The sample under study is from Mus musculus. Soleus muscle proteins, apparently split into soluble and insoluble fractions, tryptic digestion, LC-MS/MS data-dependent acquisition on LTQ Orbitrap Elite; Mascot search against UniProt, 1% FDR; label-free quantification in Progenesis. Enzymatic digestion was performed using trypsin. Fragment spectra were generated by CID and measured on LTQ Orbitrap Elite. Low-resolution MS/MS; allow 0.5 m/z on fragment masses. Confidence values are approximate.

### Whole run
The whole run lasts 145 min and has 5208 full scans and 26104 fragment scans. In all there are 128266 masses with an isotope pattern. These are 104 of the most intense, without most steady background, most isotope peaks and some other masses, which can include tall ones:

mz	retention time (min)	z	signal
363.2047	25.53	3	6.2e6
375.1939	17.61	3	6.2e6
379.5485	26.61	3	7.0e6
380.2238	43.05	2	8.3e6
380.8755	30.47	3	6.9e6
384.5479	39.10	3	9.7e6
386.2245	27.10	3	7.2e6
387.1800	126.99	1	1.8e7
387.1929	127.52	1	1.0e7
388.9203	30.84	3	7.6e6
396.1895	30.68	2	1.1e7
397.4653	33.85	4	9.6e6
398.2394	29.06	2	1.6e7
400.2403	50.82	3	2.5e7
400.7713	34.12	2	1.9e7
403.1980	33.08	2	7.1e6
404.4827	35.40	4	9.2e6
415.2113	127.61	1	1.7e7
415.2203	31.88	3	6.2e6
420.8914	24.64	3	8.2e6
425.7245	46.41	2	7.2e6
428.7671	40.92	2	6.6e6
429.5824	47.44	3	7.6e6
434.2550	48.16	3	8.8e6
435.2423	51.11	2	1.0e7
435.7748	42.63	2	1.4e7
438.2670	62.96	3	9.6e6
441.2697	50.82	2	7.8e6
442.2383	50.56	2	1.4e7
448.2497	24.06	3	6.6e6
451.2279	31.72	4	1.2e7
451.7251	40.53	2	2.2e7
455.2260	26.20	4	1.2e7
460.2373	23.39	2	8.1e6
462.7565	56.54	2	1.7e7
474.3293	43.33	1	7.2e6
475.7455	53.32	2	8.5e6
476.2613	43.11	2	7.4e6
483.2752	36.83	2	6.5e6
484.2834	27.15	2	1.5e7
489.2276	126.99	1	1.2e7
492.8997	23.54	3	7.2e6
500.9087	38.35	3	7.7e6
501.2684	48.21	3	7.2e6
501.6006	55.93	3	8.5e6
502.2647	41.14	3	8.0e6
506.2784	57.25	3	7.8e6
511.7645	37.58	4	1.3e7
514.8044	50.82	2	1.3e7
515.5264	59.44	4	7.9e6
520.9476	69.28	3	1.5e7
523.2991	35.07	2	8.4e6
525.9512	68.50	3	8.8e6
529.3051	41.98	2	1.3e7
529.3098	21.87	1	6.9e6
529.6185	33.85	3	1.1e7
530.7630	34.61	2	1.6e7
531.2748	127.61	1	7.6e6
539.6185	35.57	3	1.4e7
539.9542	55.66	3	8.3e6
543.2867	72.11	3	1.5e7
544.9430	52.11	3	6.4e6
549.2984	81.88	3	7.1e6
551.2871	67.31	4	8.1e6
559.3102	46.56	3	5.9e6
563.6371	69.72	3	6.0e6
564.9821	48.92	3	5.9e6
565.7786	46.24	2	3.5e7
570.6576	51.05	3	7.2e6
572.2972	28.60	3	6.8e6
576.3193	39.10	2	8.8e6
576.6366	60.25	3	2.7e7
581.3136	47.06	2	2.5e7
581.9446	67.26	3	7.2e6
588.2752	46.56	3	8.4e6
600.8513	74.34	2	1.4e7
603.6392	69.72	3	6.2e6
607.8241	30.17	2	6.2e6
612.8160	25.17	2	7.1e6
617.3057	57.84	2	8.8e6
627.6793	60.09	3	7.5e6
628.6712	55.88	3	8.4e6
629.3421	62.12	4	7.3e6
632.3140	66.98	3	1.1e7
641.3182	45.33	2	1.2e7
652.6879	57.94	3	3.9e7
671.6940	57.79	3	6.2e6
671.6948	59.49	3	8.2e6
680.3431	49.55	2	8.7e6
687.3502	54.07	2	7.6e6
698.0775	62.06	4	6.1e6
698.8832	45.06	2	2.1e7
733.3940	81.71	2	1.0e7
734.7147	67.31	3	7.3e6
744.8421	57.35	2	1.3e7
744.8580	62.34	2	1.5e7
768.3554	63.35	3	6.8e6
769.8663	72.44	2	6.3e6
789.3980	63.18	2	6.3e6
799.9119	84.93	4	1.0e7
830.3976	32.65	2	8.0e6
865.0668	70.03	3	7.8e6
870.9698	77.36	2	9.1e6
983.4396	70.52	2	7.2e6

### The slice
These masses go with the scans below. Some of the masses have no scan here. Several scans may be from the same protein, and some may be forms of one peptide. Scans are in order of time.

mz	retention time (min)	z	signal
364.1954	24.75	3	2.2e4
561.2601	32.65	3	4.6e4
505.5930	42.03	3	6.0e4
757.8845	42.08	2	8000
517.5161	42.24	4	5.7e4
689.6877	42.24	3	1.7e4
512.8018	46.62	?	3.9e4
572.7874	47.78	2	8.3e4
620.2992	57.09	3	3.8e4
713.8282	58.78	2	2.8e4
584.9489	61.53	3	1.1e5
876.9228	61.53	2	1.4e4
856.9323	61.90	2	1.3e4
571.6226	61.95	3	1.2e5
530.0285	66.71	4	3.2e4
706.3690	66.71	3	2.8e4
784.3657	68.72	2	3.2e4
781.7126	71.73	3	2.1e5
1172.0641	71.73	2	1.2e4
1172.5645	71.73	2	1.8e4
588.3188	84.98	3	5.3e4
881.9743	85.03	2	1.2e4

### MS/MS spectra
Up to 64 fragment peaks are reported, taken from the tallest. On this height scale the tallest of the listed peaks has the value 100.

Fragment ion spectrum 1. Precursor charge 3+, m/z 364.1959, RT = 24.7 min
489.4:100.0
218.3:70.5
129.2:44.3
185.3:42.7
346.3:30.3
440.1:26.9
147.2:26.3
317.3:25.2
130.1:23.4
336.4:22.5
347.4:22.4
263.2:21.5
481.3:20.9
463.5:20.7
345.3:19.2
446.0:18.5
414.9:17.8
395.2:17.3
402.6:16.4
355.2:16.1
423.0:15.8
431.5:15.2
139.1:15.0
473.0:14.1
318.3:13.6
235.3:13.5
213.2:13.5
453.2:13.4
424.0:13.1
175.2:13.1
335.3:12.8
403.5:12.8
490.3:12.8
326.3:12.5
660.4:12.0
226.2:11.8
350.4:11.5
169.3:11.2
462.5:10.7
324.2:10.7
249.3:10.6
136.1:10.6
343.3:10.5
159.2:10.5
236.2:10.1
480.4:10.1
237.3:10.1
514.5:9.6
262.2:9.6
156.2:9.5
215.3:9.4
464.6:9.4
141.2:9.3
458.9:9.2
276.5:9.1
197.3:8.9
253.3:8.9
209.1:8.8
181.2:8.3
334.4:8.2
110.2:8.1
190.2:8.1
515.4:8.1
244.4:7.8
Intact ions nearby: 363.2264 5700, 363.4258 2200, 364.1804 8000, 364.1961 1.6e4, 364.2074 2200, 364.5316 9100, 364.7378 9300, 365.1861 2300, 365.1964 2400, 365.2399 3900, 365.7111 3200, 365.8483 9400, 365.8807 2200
Proposed peptides:
1. LVHYM[Oxidation]NVAK (confidence 99%)
From: Nebulin (Neb, A0A571BF58)
Marked peaks:
  489.4 y8(2+)
  218.3 y2
  129.2 y1-H2O
  185.3 a2
  147.2 y1
  317.3 y3
  473.0 b8(2+)
  213.2 b2
  660.4 b5
  350.4 b3
  136.1 immonium Y
  110.2 immonium H

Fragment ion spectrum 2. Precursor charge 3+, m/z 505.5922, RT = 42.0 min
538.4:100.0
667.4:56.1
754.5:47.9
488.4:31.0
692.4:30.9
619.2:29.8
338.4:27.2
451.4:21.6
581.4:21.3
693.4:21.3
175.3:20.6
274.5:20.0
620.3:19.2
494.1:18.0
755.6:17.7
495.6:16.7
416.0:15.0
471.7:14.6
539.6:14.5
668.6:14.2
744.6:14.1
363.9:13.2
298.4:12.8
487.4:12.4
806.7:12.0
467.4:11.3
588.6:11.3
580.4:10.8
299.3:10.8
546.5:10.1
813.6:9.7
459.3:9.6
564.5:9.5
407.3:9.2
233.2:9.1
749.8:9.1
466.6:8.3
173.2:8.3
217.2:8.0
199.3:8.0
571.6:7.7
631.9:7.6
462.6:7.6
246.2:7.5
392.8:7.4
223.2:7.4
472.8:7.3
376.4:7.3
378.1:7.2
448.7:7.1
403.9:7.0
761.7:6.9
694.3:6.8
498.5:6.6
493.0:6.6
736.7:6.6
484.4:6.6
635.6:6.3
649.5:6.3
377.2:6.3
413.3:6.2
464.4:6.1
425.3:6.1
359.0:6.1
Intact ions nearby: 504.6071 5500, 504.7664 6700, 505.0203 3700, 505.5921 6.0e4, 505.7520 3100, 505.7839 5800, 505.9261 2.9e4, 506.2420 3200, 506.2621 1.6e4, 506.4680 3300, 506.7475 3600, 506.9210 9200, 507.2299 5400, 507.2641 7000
Proposed peptides:
1. QNKINYSESLYR (confidence 99%)
From: Nebulin (Neb, A0A571BF58)
Marked peaks:
  538.4 y4
  667.4 y5
  754.5 y6
  338.4 y2
  451.4 y3
  175.3 y1
  755.6 y6 iso1
  416.0 b7-H2O(2+)
  668.6 y5 iso1
  467.4 b4-NH3
  580.4 b10-H2O(2+) or b5-H2O
  459.3 y7(2+)
  761.7 b6
  484.4 b4
  649.5 y5-H2O

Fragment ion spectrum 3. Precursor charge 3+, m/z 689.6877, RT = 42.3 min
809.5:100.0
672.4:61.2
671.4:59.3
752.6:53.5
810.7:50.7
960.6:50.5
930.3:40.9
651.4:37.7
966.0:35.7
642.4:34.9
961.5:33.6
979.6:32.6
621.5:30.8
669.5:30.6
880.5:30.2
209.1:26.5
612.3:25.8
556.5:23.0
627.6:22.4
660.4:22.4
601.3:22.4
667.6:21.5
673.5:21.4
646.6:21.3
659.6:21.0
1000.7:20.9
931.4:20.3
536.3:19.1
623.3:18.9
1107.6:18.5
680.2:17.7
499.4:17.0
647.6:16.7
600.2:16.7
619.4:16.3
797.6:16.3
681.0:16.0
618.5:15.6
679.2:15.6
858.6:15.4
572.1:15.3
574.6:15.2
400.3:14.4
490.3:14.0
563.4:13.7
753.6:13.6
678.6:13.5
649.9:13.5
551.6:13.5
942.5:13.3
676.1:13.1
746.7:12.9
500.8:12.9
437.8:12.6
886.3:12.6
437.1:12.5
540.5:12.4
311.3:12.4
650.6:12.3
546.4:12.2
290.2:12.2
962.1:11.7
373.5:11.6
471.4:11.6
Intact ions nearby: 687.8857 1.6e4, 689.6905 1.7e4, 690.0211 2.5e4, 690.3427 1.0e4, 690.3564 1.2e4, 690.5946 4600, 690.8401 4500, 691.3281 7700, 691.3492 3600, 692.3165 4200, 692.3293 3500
Proposed peptides:
1. HADLVNSELKYKETYEK (confidence 99%)
From: Nebulin (Neb, A0A571BF58)
Marked peaks:
  960.6 y7
  930.3 y15(2+)
  961.5 y7 iso1
  979.6 b9
  669.5 y5
  209.1 b2
  601.3 y9(2+)
  536.3 b5
  1107.6 b10
  797.6 y6
  490.3 b9(2+)
  942.5 y7-H2O
  437.1 b4
  540.5 y4
  650.6 b6

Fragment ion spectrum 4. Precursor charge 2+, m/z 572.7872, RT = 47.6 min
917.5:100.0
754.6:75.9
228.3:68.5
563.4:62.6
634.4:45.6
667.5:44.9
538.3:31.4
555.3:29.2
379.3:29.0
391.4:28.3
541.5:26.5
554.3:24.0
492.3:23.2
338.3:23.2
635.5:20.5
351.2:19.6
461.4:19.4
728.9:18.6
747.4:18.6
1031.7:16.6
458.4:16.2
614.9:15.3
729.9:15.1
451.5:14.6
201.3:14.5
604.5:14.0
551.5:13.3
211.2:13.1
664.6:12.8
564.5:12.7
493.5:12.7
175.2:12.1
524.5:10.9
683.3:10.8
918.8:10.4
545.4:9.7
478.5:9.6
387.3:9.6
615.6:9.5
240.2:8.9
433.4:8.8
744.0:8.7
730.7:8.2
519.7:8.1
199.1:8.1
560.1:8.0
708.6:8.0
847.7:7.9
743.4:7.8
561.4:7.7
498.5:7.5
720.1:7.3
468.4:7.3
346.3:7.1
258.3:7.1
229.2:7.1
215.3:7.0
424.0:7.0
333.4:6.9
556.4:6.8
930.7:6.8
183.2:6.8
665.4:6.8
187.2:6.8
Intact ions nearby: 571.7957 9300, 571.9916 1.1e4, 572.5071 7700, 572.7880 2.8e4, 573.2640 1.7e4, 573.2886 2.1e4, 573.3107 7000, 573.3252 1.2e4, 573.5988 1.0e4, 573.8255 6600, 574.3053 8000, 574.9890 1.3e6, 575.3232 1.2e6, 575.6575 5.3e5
Against scan 2, the neutral mass is about 370.19 Da lighter. The peaks in common include that scan's y1, y2, y3, y4, y5 and y6. Shifted by that mass: scan 2's b6 to 391.4 (b3 here).
Proposed peptides:
1. INYSESLYR (confidence 99%)
From: Nebulin (Neb, A0A571BF58)
Marked peaks:
  917.5 y7
  754.6 y6
  228.3 b2
  563.4 parent-H2O(2+)
  667.5 y5
  538.3 y4
  391.4 b3
  338.3 y2
  461.4 b4-NH3
  1031.7 y8
  451.5 y3
  211.2 b2-NH3
  175.2 y1
  478.5 b4
  433.4 y3-H2O

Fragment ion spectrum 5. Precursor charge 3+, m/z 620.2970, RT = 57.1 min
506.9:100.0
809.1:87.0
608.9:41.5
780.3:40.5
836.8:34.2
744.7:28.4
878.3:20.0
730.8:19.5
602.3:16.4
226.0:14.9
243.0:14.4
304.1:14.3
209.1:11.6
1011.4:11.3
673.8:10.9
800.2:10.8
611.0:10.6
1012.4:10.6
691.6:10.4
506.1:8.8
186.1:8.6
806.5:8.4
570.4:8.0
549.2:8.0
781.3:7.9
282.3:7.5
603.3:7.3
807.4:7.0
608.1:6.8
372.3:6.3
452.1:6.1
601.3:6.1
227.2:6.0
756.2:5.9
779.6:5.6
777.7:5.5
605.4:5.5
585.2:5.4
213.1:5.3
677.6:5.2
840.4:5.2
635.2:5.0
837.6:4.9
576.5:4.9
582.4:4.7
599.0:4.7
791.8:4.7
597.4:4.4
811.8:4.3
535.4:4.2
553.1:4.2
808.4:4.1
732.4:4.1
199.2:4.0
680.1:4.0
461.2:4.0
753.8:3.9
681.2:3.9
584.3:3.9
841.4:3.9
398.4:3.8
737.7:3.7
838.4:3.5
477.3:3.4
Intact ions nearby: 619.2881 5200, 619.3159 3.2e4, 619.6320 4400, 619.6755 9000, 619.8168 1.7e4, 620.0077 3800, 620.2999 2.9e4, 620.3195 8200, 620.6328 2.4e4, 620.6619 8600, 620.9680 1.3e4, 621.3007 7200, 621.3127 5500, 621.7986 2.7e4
Proposed peptides:
1. NQENFSSVLYKENMR (confidence 99%)
From: Nebulin (Neb, A0A571BF58)
Marked peaks:
  809.1 y13(2+)
  744.7 y12(2+)
  226.0 b2-NH3
  243.0 b2
  800.2 y13-H2O(2+)
  570.4 y9(2+)
  549.2 y4
  372.3 b3
  840.4 y6
  477.3 y7(2+)

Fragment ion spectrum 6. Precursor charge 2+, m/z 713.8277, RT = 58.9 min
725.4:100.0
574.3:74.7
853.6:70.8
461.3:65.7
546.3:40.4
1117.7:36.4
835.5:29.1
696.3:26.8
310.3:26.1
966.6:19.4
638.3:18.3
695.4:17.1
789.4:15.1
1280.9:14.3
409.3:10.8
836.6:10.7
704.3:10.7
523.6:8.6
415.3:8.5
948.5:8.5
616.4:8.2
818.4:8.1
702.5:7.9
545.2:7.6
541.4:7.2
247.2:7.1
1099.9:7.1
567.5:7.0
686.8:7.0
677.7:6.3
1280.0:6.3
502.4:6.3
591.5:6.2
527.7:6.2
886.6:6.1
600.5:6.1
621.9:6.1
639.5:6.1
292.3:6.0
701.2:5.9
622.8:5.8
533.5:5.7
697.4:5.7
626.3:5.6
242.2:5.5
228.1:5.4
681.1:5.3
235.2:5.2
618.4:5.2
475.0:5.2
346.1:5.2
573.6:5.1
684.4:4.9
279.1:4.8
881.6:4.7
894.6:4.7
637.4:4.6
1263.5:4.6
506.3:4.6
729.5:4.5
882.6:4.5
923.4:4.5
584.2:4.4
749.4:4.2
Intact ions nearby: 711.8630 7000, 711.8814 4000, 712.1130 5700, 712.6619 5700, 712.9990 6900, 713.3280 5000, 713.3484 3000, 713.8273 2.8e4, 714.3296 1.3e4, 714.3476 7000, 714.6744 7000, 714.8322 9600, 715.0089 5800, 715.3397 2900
Proposed peptides:
1. [Gln->pyro-Glu]-QAYDLQSDNVYK (confidence 99%)
From: Nebulin (Neb, A0A571BF58)
Marked peaks:
  725.4 y6
  574.3 b5
  853.6 y7
  461.3 b4
  546.3 a5
  1117.7 b10
  835.5 y7-H2O
  310.3 y2
  966.6 y8
  638.3 y5
  789.4 b7
  1280.9 b11
  409.3 y3
  836.6 y7-H2O iso1
  523.6 y4
  948.5 y8-H2O
  702.5 b6
  541.4 y9(2+)
  886.6 b8-H2O
  292.3 y2-H2O
  346.1 b3
  684.4 b6-H2O
  1263.5 b11-NH3
  506.3 y4-NH3

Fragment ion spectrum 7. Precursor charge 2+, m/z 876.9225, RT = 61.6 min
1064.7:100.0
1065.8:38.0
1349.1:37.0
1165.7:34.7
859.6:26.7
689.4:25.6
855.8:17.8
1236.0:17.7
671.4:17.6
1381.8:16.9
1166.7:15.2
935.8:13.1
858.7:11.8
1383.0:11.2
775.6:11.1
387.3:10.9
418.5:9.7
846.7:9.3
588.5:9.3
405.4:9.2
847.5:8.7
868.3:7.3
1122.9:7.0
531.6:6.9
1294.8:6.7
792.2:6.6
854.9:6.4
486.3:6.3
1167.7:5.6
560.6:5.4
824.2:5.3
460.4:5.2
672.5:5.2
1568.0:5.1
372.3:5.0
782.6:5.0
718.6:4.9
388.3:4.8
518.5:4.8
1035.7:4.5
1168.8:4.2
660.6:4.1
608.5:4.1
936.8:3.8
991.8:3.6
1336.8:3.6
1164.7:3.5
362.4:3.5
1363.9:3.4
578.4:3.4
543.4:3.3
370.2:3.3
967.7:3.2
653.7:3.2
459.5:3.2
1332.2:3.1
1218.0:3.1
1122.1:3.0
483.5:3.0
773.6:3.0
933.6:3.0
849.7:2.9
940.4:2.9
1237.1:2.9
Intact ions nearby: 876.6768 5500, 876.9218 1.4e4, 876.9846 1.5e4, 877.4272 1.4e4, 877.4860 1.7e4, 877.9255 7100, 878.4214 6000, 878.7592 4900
Proposed peptides:
1. GKWSETPC[Carbamidomethyl]FEIATAR (confidence 99%)
From: Nebulin (Neb, A0A571BF58)
Marked peaks:
  1064.7 y9
  1065.8 y9 iso1
  1165.7 y10
  689.4 b6
  671.4 b6-H2O
  1381.8 y12
  1166.7 y10 iso1
  1383.0 y12 iso1
  775.6 y13-H2O(2+)
  418.5 y4
  588.5 b5
  868.3 parent-H2O(2+)
  531.6 y5
  1294.8 y11
  372.3 b3
  660.6 y6
  967.7 y8
  459.5 b4

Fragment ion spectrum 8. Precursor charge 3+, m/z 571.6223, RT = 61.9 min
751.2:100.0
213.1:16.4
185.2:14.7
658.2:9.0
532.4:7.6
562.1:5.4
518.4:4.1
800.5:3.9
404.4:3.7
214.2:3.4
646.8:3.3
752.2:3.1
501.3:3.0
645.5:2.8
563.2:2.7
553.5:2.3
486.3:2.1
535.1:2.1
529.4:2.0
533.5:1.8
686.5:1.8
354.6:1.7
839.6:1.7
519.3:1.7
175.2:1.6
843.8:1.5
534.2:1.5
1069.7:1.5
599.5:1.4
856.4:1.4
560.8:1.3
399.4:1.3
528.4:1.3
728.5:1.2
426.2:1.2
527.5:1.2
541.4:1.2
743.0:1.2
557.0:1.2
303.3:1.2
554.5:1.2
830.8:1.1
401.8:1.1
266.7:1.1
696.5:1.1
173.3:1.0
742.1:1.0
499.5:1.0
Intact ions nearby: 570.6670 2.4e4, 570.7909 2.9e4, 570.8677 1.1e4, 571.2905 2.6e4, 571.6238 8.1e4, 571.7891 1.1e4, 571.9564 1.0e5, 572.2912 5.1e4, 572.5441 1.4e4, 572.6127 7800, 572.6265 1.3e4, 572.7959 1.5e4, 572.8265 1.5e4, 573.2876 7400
Proposed peptides:
1. LVWFEHAGQIQNDR (confidence 99%)
From: Nebulin (Neb, A0A571BF58)
Marked peaks:
  751.2 y12(2+)
  213.1 b2
  185.2 a2
  658.2 y11(2+)
  532.4 y4
  518.4 a4
  800.5 y13(2+)
  404.4 y3
  501.3 y12(3+)
  645.5 y5
  535.1 b9(2+)
  533.5 y4 iso1

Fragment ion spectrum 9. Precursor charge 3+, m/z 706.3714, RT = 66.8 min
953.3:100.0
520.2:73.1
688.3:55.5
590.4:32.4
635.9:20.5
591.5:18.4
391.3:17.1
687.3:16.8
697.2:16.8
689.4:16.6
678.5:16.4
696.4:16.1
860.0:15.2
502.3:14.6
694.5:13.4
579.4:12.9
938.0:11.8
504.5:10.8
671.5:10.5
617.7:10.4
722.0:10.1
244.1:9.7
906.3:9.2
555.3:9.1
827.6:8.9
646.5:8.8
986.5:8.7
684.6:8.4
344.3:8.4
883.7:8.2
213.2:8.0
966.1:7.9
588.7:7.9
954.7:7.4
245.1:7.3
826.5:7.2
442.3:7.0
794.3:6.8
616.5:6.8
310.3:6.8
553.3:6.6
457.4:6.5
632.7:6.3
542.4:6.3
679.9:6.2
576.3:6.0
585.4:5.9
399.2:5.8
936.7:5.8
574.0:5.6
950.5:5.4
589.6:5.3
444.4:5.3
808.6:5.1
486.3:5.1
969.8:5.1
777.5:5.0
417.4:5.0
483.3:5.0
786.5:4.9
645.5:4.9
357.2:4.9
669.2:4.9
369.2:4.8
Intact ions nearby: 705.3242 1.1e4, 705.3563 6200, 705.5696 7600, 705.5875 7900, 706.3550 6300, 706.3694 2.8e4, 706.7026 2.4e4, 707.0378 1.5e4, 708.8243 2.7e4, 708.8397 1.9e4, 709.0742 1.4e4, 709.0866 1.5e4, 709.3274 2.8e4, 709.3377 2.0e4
Relative to scan 8, this peptide measures about 404.25 Da heavier. Recurring here: that scan's b2. Shifted by that mass, divided by the ion's charge: scan 8's y3 to 808.6 (y6 here), y4 to 936.7 (y7 here), y11(2+) to 860.0 (y14(2+) here), y12(2+) to 953.3 (y15(2+) here), y12(3+) to 635.9 (y15(3+) here).
Proposed peptides:
1. LVWFEHAGQIQNDRLYK (confidence 99%)
From: Nebulin (Neb, A0A571BF58)
Marked peaks:
  953.3 y15(2+)
  635.9 y15(3+)
  860.0 y14(2+)
  694.5 y5
  579.4 y4
  617.7 y10(2+)
  722.0 y12(2+)
  646.5 b11-H2O(2+)
  213.2 b2
  442.3 b7(2+)
  310.3 y2
  399.2 b3
  936.7 y7
  808.6 y6
  786.5 y13(2+)

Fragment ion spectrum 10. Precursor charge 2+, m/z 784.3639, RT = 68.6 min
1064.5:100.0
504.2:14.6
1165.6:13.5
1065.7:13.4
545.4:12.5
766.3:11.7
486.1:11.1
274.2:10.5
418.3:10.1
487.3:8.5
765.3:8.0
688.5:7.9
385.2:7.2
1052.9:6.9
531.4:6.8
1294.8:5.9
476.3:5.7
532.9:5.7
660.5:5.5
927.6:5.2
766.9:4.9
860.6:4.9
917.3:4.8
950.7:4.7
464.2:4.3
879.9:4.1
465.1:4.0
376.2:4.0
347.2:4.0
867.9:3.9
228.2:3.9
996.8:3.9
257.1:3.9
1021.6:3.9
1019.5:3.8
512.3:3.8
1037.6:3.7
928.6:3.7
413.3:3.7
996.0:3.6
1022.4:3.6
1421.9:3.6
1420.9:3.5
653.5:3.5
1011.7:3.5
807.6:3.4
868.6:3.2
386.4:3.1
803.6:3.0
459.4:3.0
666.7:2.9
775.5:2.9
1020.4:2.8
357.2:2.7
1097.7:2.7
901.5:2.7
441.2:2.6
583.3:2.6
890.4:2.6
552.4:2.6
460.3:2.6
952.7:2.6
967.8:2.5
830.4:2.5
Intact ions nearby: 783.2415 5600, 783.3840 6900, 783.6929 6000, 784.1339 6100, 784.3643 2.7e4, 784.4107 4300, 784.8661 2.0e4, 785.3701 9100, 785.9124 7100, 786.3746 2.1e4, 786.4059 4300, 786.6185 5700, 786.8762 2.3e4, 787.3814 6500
Relative to scan 7, the neutral mass is about 185.12 Da lighter. Shared peaks include that scan's y4, y5, y6, y9 and y10. Shifted by that mass: scan 7's b4 to 274.2 (b2 here), b6 to 504.2 (b4 here).
Proposed peptides:
1. WSETPC[Carbamidomethyl]FEIATAR (confidence 99%)
From: Nebulin (Neb, A0A571BF58)
Marked peaks:
  1064.5 y9
  504.2 b4
  1165.6 y10
  1065.7 y9 iso1
  486.1 b4-H2O
  274.2 b2
  418.3 y4
  385.2 b3-H2O
  531.4 y5
  476.3 a4
  532.9 y9(2+)
  660.5 y6
  347.2 y3
  228.2 y2-H2O
  1019.5 b8-H2O
  807.6 y7
  775.5 parent-H2O(2+)
  1020.4 b8-H2O iso1
  890.4 b7-H2O

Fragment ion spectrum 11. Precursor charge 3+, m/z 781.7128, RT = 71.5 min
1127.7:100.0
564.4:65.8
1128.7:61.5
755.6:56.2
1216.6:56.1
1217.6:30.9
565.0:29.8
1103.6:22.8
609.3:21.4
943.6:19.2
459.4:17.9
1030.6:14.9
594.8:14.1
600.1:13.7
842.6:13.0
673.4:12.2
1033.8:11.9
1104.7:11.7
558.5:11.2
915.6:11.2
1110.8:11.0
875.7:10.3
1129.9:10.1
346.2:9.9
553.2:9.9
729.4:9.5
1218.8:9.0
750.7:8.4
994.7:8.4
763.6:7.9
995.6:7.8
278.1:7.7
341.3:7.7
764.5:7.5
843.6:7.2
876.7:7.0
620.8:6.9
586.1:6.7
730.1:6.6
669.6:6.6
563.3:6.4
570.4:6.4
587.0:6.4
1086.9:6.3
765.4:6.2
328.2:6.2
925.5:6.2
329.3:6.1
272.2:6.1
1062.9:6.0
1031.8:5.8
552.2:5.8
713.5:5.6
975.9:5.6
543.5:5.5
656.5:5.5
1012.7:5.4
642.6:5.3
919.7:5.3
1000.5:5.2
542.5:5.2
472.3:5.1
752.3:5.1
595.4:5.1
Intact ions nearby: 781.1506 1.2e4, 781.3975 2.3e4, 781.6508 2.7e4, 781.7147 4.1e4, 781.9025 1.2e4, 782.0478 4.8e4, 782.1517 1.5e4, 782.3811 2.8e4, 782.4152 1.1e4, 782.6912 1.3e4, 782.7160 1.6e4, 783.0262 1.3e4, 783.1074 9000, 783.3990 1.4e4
Proposed peptides:
1. NYLHQWTC[Carbamidomethyl]LPDQNDVIQAK (confidence 99%)
From: Nebulin (Neb, A0A571BF58)
Marked peaks:
  1127.7 y10
  564.4 y10(2+)
  1128.7 y10 iso1
  1216.6 b9
  1217.6 b9 iso1
  1103.6 b8
  943.6 b7
  459.4 y4
  1030.6 y9
  842.6 b6
  673.4 y6
  1033.8 y17(2+)
  1104.7 b8 iso1
  558.5 y5
  915.6 y8
  346.2 y3
  278.1 b2
  843.6 b6 iso1
  620.8 y11(2+)
  925.5 b7-H2O
  1031.8 y9 iso1
  1012.7 y9-H2O
  472.3 b7(2+)

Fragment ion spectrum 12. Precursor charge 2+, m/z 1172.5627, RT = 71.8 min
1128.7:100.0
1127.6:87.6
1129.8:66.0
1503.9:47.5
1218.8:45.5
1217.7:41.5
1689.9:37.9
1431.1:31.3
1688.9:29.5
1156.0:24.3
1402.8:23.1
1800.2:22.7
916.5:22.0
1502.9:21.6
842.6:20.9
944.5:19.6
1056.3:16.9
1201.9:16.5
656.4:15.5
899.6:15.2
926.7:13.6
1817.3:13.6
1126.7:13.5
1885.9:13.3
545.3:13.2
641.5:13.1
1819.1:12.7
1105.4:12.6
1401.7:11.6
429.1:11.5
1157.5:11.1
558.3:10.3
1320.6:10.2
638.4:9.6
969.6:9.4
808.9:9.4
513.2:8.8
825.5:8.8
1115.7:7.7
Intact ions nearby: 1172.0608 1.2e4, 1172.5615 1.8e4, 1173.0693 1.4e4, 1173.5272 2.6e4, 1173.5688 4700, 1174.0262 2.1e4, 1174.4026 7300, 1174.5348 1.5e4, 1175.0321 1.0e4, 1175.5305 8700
Proposed peptides:
1. NYLHQWTC[Carbamidomethyl]LPDQN[Deamidated]DVIQAK (confidence 65%)
2. NYLHQWTC[Carbamidomethyl]LPDQ[Deamidated]NDVIQAK (confidence 30%)
The fragments leave the site open.
From: Nebulin (Neb, A0A571BF58)
Marked peaks (first sequence):
  1128.7 y10
  1129.8 y10 iso1
  1689.9 y14 iso1
  1688.9 y14
  916.5 y8
  1502.9 y13
  842.6 b6
  656.4 b5
  899.6 y8-NH3
  926.7 b7-NH3
  1885.9 b15
  1401.7 y12
  558.3 y5
  638.4 b5-H2O
  825.5 b6-NH3
  1115.7 y18(2+)

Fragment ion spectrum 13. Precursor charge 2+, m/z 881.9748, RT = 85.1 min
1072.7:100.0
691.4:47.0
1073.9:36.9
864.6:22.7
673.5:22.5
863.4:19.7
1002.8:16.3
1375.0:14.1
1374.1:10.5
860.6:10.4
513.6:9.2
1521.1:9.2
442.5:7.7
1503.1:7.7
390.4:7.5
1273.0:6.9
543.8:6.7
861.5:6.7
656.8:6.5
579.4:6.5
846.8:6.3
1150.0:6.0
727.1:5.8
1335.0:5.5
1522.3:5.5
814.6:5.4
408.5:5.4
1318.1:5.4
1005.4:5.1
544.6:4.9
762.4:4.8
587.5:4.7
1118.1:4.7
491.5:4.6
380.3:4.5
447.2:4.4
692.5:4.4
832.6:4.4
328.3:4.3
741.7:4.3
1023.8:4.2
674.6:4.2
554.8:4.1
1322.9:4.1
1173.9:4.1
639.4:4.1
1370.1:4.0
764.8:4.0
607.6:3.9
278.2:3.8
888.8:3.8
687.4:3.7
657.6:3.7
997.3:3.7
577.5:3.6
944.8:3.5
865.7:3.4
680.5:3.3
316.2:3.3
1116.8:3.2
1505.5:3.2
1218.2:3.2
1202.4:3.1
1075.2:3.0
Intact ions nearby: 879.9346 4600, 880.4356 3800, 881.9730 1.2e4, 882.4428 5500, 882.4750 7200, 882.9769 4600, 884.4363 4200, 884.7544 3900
Proposed peptides:
1. NKFTSIPDAMDIVLAK (confidence 90%)
From: Nebulin (Neb, A0A571BF58)
Marked peaks:
  1072.7 y10
  691.4 b6
  673.5 b6-H2O
  1374.1 y13
  860.6 y8
  1521.1 y14
  1503.1 y14-H2O
  390.4 b3
  1273.0 y12
  861.5 y8 iso1
  1522.3 y14 iso1
  491.5 b4
  692.5 b6 iso1

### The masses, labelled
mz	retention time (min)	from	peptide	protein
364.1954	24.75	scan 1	LVHYM[Oxidation]NVAK	Neb
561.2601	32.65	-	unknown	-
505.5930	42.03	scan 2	QNKINYSESLYR	Neb
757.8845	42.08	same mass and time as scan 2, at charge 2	QNKINYSESLYR	Neb
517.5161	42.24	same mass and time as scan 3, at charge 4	HADLVNSELKYKETYEK	Neb
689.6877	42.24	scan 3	HADLVNSELKYKETYEK	Neb
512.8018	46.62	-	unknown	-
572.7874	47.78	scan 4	INYSESLYR	Neb
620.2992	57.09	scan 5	NQENFSSVLYKENMR	Neb
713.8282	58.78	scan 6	[Gln->pyro-Glu]-QAYDLQSDNVYK	Neb
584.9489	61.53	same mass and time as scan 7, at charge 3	GKWSETPC[Carbamidomethyl]FEIATAR	Neb
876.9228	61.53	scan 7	GKWSETPC[Carbamidomethyl]FEIATAR	Neb
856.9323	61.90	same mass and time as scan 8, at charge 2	LVWFEHAGQIQNDR	Neb
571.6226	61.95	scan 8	LVWFEHAGQIQNDR	Neb
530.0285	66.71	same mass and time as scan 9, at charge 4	LVWFEHAGQIQNDRLYK	Neb
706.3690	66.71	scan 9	LVWFEHAGQIQNDRLYK	Neb
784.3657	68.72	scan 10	WSETPC[Carbamidomethyl]FEIATAR	Neb
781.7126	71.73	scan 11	NYLHQWTC[Carbamidomethyl]LPDQNDVIQAK	Neb
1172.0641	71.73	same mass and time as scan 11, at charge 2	NYLHQWTC[Carbamidomethyl]LPDQNDVIQAK	Neb
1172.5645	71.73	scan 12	NYLHQWTC[Carbamidomethyl]LPDQN[Deamidated]DVIQAK (site uncertain)	Neb
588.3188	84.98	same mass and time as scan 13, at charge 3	NKFTSIPDAMDIVLAK	Neb
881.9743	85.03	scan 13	NKFTSIPDAMDIVLAK	Neb

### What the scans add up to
- Scans 1, 2, 3, 4, 5, 6, 7, 8, 9, 10, 11, 12 and 13: 12 peptides of Nebulin (Neb, A0A571BF58). These scans cover residues 282-296, 1106-1114, 2378-2396, 2449-2464, 2640-2651, 3472-3483, 4997-5013, 5209-5225 and 7214-7228 of its 7523 residues.